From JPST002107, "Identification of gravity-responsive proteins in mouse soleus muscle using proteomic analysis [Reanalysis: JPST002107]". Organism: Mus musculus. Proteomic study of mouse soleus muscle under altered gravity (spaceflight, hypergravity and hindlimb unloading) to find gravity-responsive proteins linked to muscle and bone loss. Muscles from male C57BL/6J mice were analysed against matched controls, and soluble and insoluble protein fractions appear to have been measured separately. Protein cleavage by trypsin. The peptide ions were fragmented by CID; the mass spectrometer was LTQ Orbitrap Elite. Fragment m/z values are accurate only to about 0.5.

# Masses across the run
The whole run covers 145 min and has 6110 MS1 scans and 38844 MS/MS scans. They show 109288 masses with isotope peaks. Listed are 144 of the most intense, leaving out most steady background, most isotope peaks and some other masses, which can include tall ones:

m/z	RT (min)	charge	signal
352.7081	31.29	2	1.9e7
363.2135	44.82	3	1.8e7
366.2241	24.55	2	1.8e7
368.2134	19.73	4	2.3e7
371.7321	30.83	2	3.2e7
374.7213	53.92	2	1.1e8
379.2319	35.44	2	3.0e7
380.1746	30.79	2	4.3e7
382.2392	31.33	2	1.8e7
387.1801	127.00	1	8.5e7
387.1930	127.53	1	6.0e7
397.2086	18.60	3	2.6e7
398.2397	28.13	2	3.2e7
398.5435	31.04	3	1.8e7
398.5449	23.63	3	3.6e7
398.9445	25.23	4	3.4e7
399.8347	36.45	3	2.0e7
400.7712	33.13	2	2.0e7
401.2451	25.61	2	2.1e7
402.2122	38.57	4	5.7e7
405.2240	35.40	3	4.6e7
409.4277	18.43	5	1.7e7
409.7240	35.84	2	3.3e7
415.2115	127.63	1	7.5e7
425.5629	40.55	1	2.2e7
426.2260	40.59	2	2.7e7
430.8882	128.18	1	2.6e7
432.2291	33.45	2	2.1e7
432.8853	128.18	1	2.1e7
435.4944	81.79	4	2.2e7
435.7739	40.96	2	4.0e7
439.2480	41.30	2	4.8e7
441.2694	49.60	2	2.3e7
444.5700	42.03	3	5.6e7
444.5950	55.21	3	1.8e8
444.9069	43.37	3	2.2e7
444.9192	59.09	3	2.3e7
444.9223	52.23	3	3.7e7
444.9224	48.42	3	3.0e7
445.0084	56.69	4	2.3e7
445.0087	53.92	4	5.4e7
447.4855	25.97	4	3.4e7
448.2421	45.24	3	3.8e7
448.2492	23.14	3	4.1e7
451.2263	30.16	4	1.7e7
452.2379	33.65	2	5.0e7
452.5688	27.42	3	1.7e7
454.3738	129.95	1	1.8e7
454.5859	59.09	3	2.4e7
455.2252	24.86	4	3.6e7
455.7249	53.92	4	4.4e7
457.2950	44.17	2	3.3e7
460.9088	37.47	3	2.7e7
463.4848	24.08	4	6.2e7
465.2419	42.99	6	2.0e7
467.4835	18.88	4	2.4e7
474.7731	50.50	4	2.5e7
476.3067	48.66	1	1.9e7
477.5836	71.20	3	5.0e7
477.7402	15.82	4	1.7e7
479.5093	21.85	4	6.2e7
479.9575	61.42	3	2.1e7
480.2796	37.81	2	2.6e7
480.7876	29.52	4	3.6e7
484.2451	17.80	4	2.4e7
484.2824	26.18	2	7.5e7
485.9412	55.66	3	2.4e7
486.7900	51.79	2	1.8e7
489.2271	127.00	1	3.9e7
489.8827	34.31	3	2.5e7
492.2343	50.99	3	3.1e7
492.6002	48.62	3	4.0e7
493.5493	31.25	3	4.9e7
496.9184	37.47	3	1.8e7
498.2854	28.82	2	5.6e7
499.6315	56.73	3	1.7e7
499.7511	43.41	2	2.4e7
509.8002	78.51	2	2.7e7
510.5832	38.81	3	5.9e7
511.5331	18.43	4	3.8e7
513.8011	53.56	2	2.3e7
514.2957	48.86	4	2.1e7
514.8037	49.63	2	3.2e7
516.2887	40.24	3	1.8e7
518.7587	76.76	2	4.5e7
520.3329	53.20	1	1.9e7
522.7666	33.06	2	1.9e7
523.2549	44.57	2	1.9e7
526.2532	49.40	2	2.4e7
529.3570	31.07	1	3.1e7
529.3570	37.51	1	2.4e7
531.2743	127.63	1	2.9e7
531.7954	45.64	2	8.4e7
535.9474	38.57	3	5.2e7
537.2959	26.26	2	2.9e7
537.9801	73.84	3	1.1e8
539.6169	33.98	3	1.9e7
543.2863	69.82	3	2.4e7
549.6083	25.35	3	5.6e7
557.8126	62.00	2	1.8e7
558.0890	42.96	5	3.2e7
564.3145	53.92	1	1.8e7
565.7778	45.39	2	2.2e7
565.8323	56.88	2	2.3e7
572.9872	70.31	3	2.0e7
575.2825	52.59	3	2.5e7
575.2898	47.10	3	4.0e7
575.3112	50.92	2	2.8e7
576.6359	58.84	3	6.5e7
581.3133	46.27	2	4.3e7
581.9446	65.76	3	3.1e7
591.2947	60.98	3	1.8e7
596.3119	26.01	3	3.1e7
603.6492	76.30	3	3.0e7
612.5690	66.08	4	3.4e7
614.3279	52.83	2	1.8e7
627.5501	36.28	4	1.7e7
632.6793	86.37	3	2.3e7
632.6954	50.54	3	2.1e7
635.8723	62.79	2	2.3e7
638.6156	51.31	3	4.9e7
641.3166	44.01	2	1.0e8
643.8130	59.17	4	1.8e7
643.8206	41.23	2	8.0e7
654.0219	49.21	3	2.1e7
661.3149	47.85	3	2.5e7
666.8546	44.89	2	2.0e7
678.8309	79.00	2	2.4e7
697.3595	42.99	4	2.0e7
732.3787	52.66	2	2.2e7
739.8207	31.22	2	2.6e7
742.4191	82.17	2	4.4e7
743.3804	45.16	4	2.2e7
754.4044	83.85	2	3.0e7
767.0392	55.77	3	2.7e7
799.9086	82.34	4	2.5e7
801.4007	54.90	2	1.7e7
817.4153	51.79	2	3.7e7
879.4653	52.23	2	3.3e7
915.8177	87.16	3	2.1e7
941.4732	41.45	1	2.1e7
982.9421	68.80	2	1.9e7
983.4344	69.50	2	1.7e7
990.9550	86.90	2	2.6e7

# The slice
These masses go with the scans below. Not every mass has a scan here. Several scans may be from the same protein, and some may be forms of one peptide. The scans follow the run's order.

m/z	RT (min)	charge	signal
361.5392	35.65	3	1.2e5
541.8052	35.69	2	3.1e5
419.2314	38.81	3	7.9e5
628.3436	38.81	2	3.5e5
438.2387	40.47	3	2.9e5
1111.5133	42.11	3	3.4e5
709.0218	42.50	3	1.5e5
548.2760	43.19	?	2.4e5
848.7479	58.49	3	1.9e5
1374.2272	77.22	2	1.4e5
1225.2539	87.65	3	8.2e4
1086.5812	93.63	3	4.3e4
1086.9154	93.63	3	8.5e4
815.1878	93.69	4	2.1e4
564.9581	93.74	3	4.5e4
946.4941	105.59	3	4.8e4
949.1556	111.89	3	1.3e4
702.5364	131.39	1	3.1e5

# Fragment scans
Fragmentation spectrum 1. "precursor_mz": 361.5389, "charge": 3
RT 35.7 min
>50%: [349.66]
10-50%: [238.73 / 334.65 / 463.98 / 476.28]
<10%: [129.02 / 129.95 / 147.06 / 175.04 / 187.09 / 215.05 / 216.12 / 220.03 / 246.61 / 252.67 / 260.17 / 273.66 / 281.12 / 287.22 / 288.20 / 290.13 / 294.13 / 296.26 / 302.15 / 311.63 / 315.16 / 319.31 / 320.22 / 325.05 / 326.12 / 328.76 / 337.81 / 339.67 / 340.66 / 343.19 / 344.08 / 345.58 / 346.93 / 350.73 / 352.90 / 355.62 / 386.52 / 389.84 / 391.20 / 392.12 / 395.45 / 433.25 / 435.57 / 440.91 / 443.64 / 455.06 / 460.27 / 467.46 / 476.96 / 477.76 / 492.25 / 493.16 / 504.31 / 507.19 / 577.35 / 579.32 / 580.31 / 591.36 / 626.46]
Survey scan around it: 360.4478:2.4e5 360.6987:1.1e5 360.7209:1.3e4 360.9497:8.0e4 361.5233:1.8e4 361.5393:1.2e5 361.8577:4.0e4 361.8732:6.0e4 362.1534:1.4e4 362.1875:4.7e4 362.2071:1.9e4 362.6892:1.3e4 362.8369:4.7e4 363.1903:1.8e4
Matched peaks: y8²⁺ 463.98, a4 476.28, y5 579.32, y7²⁺ 395.45, y4 492.25, y6²⁺ or b6²⁺ 346.93, b5²⁺ 296.26, b2 294.13, y4²⁺ 246.61, b4²⁺ 252.67, b4 504.31, y5²⁺ 290.13, y5 M+1 580.31, y4 M+1 493.16, y2 260.17
Candidate peptides:
1. [+57.0215]-VHPISTMIK [0.85]
From: L-lactate dehydrogenase A chain (Ldha, P06151)

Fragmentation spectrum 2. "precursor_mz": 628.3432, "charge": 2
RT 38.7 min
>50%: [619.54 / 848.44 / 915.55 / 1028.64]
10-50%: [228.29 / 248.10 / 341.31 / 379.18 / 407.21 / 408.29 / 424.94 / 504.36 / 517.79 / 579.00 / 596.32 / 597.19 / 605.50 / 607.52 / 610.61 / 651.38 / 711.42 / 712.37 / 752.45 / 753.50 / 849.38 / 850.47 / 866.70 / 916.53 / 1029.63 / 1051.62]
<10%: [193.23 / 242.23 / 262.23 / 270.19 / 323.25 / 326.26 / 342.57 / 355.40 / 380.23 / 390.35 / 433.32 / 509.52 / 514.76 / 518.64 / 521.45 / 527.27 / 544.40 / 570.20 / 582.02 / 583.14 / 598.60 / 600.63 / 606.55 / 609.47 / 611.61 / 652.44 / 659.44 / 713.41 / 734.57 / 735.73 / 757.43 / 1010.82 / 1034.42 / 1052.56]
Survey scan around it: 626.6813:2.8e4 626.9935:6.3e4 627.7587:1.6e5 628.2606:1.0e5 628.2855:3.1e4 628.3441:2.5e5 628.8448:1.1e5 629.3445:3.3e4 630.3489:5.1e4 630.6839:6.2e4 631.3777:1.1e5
Matched peaks: parent-H2O²⁺ 619.54, y8 1028.64, y7 915.55, y9²⁺ 579.00, y8 M+1 1029.63, b5 605.50, y6 752.45, y7 M+1 916.53, y4 or b4 504.36, b2 228.29, y5 651.38, b7 866.70, y6 M+1 753.50, b3 341.31, b5 M+1 606.55, y5 M+1 652.44, b3-H2O 323.25, y3 390.35, b6-H2O 734.57, y5²⁺ 326.26, y2 262.23
Candidate peptides:
1. VKIYTFNQSR [0.99]
From: UTP--glucose-1-phosphate uridylyltransferase (Ugp2, Q91ZJ5)

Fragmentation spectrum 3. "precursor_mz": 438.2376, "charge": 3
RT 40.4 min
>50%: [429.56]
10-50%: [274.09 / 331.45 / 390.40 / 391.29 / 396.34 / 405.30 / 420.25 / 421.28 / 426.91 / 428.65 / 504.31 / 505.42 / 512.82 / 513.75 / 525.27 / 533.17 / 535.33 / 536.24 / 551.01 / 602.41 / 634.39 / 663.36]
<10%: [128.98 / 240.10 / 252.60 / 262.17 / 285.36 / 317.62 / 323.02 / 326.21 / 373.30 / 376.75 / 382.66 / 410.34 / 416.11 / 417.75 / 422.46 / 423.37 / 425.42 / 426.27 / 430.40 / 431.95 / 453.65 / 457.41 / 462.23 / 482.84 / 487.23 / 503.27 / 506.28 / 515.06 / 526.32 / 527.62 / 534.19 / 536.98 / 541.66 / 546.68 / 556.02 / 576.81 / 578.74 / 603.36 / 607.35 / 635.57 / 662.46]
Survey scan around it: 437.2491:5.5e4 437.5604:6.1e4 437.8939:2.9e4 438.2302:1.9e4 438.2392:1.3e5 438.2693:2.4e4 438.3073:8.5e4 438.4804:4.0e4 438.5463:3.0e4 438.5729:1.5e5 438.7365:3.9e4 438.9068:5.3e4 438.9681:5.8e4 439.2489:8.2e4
Matched peaks: y4 504.31, b6²⁺ or y9³⁺ 405.30, b6-H2O²⁺ 396.34, y4 M+1 505.42, y3 390.40, y9²⁺ 607.35, y2 262.17, y5²⁺ 326.21, y6²⁺ 376.75, b5 662.46
Candidate peptides:
1. VK[+57.0215]IYTFNQSR [0.40]
2. [+57.0215]-VKIYTFNQSR [0.35]
The peaks do not settle the modification site.
From: UTP--glucose-1-phosphate uridylyltransferase (Ugp2, Q91ZJ5), if the peptide is right

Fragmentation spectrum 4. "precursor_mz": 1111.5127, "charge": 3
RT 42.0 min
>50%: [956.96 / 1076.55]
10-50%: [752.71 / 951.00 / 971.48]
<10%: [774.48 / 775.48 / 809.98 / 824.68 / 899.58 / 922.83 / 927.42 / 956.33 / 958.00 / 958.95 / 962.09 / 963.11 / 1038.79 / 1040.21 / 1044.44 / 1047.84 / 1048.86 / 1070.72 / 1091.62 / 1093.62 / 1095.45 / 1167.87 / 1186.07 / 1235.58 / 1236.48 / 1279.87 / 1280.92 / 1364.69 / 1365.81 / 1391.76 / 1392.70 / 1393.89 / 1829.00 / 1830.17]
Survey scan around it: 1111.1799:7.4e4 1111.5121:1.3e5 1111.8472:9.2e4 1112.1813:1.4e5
Matched peaks: y26³⁺ 956.96, y18²⁺ 971.48, y14²⁺ 752.71, b11-H2O 1236.48, b12 1391.76, b23²⁺ 1279.87, y17²⁺ 922.83, y7 774.48, y7 M+1 775.48, b12 M+1 1392.70
Candidate peptides:
1. SDFDPGQDTYQHPPKDSSGQRVDVSPTSQR isolated at M+1 [0.75]
2. SDFDPGQDTYQHPPKDSSGQ[+0.9840]RVDVSPTSQR [0.05]
The extra dalton could be deamidation or an isotope peak.
From: Aconitate hydratase, mitochondrial (Aco2, Q99KI0)

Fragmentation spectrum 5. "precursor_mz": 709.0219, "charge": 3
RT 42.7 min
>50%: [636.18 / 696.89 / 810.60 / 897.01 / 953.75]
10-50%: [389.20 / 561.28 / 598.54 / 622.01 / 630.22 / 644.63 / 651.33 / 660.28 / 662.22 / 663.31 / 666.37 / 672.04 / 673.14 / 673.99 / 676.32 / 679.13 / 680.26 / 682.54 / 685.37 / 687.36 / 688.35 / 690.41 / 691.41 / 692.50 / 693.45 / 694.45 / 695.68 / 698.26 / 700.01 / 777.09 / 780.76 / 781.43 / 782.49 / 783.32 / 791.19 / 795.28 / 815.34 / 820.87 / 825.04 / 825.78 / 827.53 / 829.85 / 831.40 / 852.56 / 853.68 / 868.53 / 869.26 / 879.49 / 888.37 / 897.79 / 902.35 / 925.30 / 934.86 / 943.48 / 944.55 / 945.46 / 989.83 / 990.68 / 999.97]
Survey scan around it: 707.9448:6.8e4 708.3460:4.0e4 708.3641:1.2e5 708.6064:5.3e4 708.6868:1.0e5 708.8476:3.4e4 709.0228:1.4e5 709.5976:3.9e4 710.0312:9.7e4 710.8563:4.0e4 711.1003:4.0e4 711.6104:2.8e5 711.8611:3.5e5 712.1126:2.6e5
Matched peaks: b18²⁺ 989.83, b17²⁺ 925.30, b16²⁺ 868.53, b14²⁺ 782.49, y5 561.28, y3 389.20, b7 781.43
Candidate peptides:
1. SDFGKFVLSSGKFYGDLEK isolated at M+1 [0.50]
2. MRMFLAALESSLDREAER [0.10]
More than one sequence is compatible with the scan.
From: Calreticulin (Calr, P14211), if the peptide is right

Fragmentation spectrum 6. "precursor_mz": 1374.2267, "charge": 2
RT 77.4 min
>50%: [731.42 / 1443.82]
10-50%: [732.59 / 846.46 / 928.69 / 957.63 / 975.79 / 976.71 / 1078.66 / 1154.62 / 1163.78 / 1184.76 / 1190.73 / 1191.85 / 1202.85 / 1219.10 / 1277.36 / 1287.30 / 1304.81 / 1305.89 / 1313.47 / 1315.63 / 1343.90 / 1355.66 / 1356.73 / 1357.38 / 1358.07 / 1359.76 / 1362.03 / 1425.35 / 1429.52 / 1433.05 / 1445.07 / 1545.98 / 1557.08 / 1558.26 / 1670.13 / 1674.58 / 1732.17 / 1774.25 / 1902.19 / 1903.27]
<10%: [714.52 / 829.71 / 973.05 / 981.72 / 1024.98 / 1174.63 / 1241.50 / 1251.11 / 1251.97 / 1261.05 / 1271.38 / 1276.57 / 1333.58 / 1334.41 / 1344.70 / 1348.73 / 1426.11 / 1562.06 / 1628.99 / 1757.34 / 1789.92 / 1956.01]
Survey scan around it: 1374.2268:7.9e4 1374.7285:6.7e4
Matched peaks: y7 731.42, y14 1443.82, b12 1304.81, b18 1902.19, y11 1202.85, b15 1545.98, y15 1557.08, b11 1191.85, y8 846.46, a11 1163.78, b25²⁺ 1287.30, b12 M+1 1305.89, y16 1670.13, y11-H2O 1184.76, y12 1315.63, b18 M+1 1903.27, b13-H2O 1343.90, b13 1362.03, y15 M+1 1558.26, y9-H2O 957.63, y9 975.79, y7 M+1 732.59, b14 1433.05, b10 1078.66, y24²⁺ 1277.36, y7-NH3 714.52, b11-NH3 1174.63
Candidate peptides:
1. GHLDNISNNLLIGAINIEN[+0.9840]GKANSVR [0.80]
2. GHLDNISNNLLIGAINIENGKAN[+0.9840]SVR [0.05]
The peaks do not settle the modification site.
From: Aconitate hydratase, mitochondrial (Aco2, Q99KI0)

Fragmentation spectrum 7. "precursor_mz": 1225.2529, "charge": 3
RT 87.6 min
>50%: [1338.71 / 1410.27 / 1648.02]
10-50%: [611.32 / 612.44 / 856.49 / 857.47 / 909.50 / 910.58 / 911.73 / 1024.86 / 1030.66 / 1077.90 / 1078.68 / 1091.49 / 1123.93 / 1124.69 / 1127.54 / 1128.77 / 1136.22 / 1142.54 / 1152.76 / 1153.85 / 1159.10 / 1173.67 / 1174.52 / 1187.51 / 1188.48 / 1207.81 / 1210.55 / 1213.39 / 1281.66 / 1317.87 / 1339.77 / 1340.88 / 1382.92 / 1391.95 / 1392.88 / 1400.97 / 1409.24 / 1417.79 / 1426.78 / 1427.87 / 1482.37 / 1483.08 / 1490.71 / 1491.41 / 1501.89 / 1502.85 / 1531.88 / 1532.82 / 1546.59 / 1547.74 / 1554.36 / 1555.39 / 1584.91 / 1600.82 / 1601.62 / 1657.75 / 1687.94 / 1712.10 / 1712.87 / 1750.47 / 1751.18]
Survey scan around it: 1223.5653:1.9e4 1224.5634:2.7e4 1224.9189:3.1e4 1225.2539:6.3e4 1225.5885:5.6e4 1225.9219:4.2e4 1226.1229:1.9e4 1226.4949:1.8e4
Matched peaks: y11 1338.71, y23²⁺ 1409.24, y11 M+1 1339.77, y7 909.50, b7 856.49, y28²⁺ 1712.10, b12 1426.78, y8 1024.86, y12 1501.89, y4 611.32, y29³⁺ or b20-H2O²⁺ 1187.51, y18²⁺ 1123.93, b23²⁺ 1382.92, y24²⁺ 1490.71, y9 1152.76, b26²⁺ 1531.88, b19-H2O²⁺ 1159.10, b12 M+1 1427.87, y13 1687.94, b7 M+1 857.47, y9 M+1 1153.85, y10 1281.66, y4 M+1 612.44, y7 M+1 910.58, y19²⁺ 1173.67, b14 1584.91
Candidate peptides:
1. IHEGKQYPC[+57.0215]TLVGTWNTWYGEQDQAVHLWR isolated at M+1 [0.80]
2. IHEGKQ[+0.9840]YPC[+57.0215]TLVGTWNTWYGEQDQAVHLWR [0.05]
From: Protein NipSnap homolog 2 (Nipsnap2, O55126)

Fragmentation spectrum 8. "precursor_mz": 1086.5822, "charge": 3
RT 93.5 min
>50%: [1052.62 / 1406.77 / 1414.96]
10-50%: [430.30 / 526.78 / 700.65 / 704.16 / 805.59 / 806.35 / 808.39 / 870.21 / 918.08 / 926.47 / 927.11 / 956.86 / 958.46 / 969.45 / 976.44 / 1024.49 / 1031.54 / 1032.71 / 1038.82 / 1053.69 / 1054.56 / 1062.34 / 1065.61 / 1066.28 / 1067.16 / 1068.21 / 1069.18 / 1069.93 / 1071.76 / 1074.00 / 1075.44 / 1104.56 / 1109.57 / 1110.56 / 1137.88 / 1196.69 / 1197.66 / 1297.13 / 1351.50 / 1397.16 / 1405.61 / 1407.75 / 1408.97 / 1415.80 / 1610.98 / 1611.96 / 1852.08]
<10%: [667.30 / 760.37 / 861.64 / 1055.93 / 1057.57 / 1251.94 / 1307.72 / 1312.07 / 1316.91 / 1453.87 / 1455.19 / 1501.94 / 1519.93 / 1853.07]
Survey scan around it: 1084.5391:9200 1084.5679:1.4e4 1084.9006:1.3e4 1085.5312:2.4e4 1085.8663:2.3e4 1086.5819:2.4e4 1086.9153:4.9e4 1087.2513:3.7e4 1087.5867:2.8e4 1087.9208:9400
Matched peaks: y15 1406.77, b29²⁺ 1414.96, y11 1052.62, y15²⁺ 704.16, y12 1109.57, y15 M+1 1407.75, y12 M+1 1110.56, b21-H2O²⁺ 1066.28, y13 1196.69, b17²⁺ 870.21, y11²⁺ 526.78, y11 M+1 1053.69, y4 430.30, b18²⁺ 926.47, b18 1852.08, y21²⁺ 1032.71, b21²⁺ 1075.44, b20²⁺ 1031.54, y13 M+1 1197.66, b16²⁺ 805.59, y20²⁺ 976.44, y16 1519.93, b18 M+1 1853.07, y16²⁺ 760.37, b7 667.30, y31²⁺ 1501.94, b13 1307.72
Candidate peptides:
1. VRGPDAAPFLLGLSTNELPLSGPPTGAAQPSAR [0.90]
From: Iron-sulfur cluster assembly factor IBA57, mitochondrial (Iba57, Q8CAK1)

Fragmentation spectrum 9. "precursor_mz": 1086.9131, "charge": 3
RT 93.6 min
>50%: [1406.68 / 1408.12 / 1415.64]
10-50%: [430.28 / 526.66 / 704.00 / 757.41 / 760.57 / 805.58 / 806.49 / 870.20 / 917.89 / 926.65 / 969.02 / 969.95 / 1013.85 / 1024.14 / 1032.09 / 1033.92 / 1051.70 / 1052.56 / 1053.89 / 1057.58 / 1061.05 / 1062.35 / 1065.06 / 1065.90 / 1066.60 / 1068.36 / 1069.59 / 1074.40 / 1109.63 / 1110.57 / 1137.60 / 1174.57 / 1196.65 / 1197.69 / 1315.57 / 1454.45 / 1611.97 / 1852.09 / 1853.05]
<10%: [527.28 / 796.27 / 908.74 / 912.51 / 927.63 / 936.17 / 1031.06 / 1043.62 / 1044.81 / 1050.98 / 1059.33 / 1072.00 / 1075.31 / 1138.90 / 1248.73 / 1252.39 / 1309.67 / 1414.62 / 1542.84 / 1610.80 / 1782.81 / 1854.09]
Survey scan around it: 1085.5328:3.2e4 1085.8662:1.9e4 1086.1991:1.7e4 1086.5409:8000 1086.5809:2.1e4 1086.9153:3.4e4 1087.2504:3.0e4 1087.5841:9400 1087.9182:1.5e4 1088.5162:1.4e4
Matched peaks: y15 1406.68, b29²⁺ 1415.64, y15²⁺ 704.00, y12 1109.63, y11 1052.56, b18²⁺ 926.65, b20²⁺ 1032.09, y13 1196.65, y4 430.28, y12 M+1 1110.57, y16²⁺ 760.57, y8 757.41, b11 1137.60, b21-H2O²⁺ 1066.60, y24²⁺ 1174.57, b16 1610.80, b32²⁺ 1542.84, y14 1309.67
Candidate peptides:
1. VRGPDAAPFLLGLSTN[+0.9840]ELPLSGPPTGAAQPSAR [0.30]
2. VRGPDAAPFLLGLSTNELPLSGPPTGAAQPSAR isolated at M+1 [0.05]
From: Iron-sulfur cluster assembly factor IBA57, mitochondrial (Iba57, Q8CAK1), if the peptide is right

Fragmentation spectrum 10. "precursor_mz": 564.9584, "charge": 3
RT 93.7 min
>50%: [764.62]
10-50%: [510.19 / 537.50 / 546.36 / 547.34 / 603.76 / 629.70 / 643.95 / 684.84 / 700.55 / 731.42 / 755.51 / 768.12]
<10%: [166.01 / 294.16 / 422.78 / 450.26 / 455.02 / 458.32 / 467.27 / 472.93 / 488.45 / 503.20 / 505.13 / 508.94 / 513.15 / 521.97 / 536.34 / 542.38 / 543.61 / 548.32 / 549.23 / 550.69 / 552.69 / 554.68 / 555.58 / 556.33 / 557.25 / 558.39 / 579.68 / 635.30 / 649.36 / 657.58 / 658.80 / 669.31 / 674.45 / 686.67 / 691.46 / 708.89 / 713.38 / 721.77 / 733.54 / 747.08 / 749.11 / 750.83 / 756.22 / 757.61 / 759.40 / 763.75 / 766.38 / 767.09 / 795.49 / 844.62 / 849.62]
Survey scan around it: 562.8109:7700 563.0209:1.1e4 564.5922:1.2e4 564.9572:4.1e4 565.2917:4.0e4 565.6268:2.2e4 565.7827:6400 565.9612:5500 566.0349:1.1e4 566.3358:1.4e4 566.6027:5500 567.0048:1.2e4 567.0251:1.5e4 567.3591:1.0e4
Matched peaks: b13²⁺ 764.62, b12²⁺ 700.55, b11²⁺ 643.95, b13-H2O²⁺ 755.51, y8²⁺ 510.19, y9²⁺ 603.76, y12²⁺ 768.12, b7 731.42, y4 536.34, b12-H2O²⁺ 691.46, b6 674.45, y1 166.01, y6 849.62, y2 294.16, b8 844.62
Candidate peptides:
1. SADTLWGIQK[+57.0215]ELQF [0.55]
2. SADTLWGIQKE[+57.0215]LQF [0.20]
The peaks do not settle the modification site.
From: L-lactate dehydrogenase A chain (Ldha, P06151), if the peptide is right

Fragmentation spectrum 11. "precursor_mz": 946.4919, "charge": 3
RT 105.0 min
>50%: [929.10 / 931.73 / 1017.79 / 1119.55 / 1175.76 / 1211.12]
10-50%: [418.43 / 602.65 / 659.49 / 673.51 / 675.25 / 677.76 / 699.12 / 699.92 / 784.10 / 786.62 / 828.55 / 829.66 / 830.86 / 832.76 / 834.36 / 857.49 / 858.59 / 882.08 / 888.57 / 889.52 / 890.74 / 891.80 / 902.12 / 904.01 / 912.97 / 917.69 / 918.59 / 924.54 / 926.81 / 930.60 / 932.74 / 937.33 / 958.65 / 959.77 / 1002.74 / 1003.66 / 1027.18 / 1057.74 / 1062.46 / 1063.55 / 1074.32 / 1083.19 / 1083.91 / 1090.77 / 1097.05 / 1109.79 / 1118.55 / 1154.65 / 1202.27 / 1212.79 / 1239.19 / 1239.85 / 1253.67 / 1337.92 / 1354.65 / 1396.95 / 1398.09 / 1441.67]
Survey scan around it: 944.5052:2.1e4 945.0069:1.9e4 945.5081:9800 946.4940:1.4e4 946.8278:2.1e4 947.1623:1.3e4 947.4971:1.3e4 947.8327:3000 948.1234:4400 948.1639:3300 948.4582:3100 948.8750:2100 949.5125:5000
Matched peaks: y6 602.65, y8 786.62, b24²⁺ 1239.19, y10 958.65, y14 1396.95, y11 1057.74, y4 418.43, y7 673.51, y9 857.49, b21²⁺ 1118.55, b20²⁺ 1083.19, b13 1441.67, b10 1154.65, y14²⁺ 699.12, y14 M+1 1398.09, b11 1253.67, b21-H2O²⁺ 1109.79, y10 M+1 959.77, b12 1354.65, y9 M+1 858.59
Candidate peptides:
1. NDANPETH[+57.0215]AFVTSPEIVTALAIAGTLK [0.35]
2. NDANPE[+57.0215]THAFVTSPEIVTALAIAGTLK [0.10]
3. ND[+57.0215]ANPETHAFVTSPEIVTALAIAGTLK [0.10]
4. [+57.0215]-NDANPETHAFVTSPEIVTALAIAGTLK [0.10]
The peaks do not settle the modification site.
From: Aconitate hydratase, mitochondrial (Aco2, Q99KI0), if the peptide is right

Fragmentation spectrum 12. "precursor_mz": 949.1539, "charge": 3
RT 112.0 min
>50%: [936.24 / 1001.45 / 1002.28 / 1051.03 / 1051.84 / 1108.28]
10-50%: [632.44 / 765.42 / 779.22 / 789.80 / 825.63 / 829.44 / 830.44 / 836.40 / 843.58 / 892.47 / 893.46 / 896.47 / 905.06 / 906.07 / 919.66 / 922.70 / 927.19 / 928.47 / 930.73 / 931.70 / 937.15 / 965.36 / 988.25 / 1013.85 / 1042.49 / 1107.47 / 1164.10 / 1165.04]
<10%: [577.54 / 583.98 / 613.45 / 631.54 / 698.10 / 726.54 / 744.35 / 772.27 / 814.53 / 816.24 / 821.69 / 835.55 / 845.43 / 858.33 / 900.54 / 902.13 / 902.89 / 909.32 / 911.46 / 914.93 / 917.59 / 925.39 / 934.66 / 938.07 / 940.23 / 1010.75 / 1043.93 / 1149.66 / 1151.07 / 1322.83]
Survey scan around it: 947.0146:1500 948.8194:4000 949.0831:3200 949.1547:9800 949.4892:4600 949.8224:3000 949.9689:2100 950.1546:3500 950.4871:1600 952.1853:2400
Matched peaks: y17²⁺ 936.24, y18²⁺ 1001.45, y19²⁺ 1051.03, y16²⁺ 892.47, y20²⁺ 1107.47, b8 843.58, y14²⁺ 779.22, b13²⁺ or b7-H2O 726.54, y15²⁺ 835.55, b7 744.35, b6-H2O 613.45
Candidate peptides:
1. TTSDLLLVMSNLYSLNAGSLTMSEKR isolated at M+1 [0.90]
From: UTP--glucose-1-phosphate uridylyltransferase (Ugp2, Q91ZJ5)

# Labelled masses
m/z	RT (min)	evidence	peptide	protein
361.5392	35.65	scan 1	[+57.0215]-VHPISTMIK	Ldha
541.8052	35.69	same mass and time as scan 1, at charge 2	[+57.0215]-VHPISTMIK	Ldha
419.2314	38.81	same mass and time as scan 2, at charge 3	VKIYTFNQSR	Ugp2
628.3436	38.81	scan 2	VKIYTFNQSR	Ugp2
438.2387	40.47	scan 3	VK[+57.0215]IYTFNQSR (only a guess)	Ugp2, if the peptide is right
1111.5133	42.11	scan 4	SDFDPGQDTYQHPPKDSSGQRVDVSPTSQR isolated at M+1 (uncertain)	Aco2
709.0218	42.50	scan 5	SDFGKFVLSSGKFYGDLEK isolated at M+1 (uncertain)	Calr, if the peptide is right
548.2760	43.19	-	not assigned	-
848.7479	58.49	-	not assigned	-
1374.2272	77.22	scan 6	GHLDNISNNLLIGAINIEN[+0.9840]GKANSVR (site uncertain)	Aco2
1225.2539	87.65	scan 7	IHEGKQYPC[+57.0215]TLVGTWNTWYGEQDQAVHLWR isolated at M+1 (modification uncertain)	Nipsnap2
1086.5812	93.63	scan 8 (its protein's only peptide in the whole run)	VRGPDAAPFLLGLSTNELPLSGPPTGAAQPSAR	Iba57 (rests on one peptide)
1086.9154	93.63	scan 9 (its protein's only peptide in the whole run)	VRGPDAAPFLLGLSTN[+0.9840]ELPLSGPPTGAAQPSAR (only a guess)	Iba57, if the peptide is right (rests on one peptide)
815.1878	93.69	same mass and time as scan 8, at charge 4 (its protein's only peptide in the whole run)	VRGPDAAPFLLGLSTNELPLSGPPTGAAQPSAR	Iba57 (rests on one peptide)
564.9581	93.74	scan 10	SADTLWGIQK[+57.0215]ELQF (uncertain)	Ldha, if the peptide is right
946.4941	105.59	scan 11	NDANPETH[+57.0215]AFVTSPEIVTALAIAGTLK (only a guess)	Aco2, if the peptide is right
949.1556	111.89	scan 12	TTSDLLLVMSNLYSLNAGSLTMSEKR isolated at M+1	Ugp2
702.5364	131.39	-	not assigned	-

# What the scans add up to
- Scans 2 and 12: 2 peptides of UTP--glucose-1-phosphate uridylyltransferase (Ugp2, Q91ZJ5). These scans cover residues 183-192 and 397-422 of its 508 residues. Scan 3 may belong here too.
- Scans 4 and 6: 2 peptides of Aconitate hydratase, mitochondrial (Aco2, Q99KI0). These scans cover residues 535-564 and 608-633 of its 780 residues. Scan 11 may belong here too.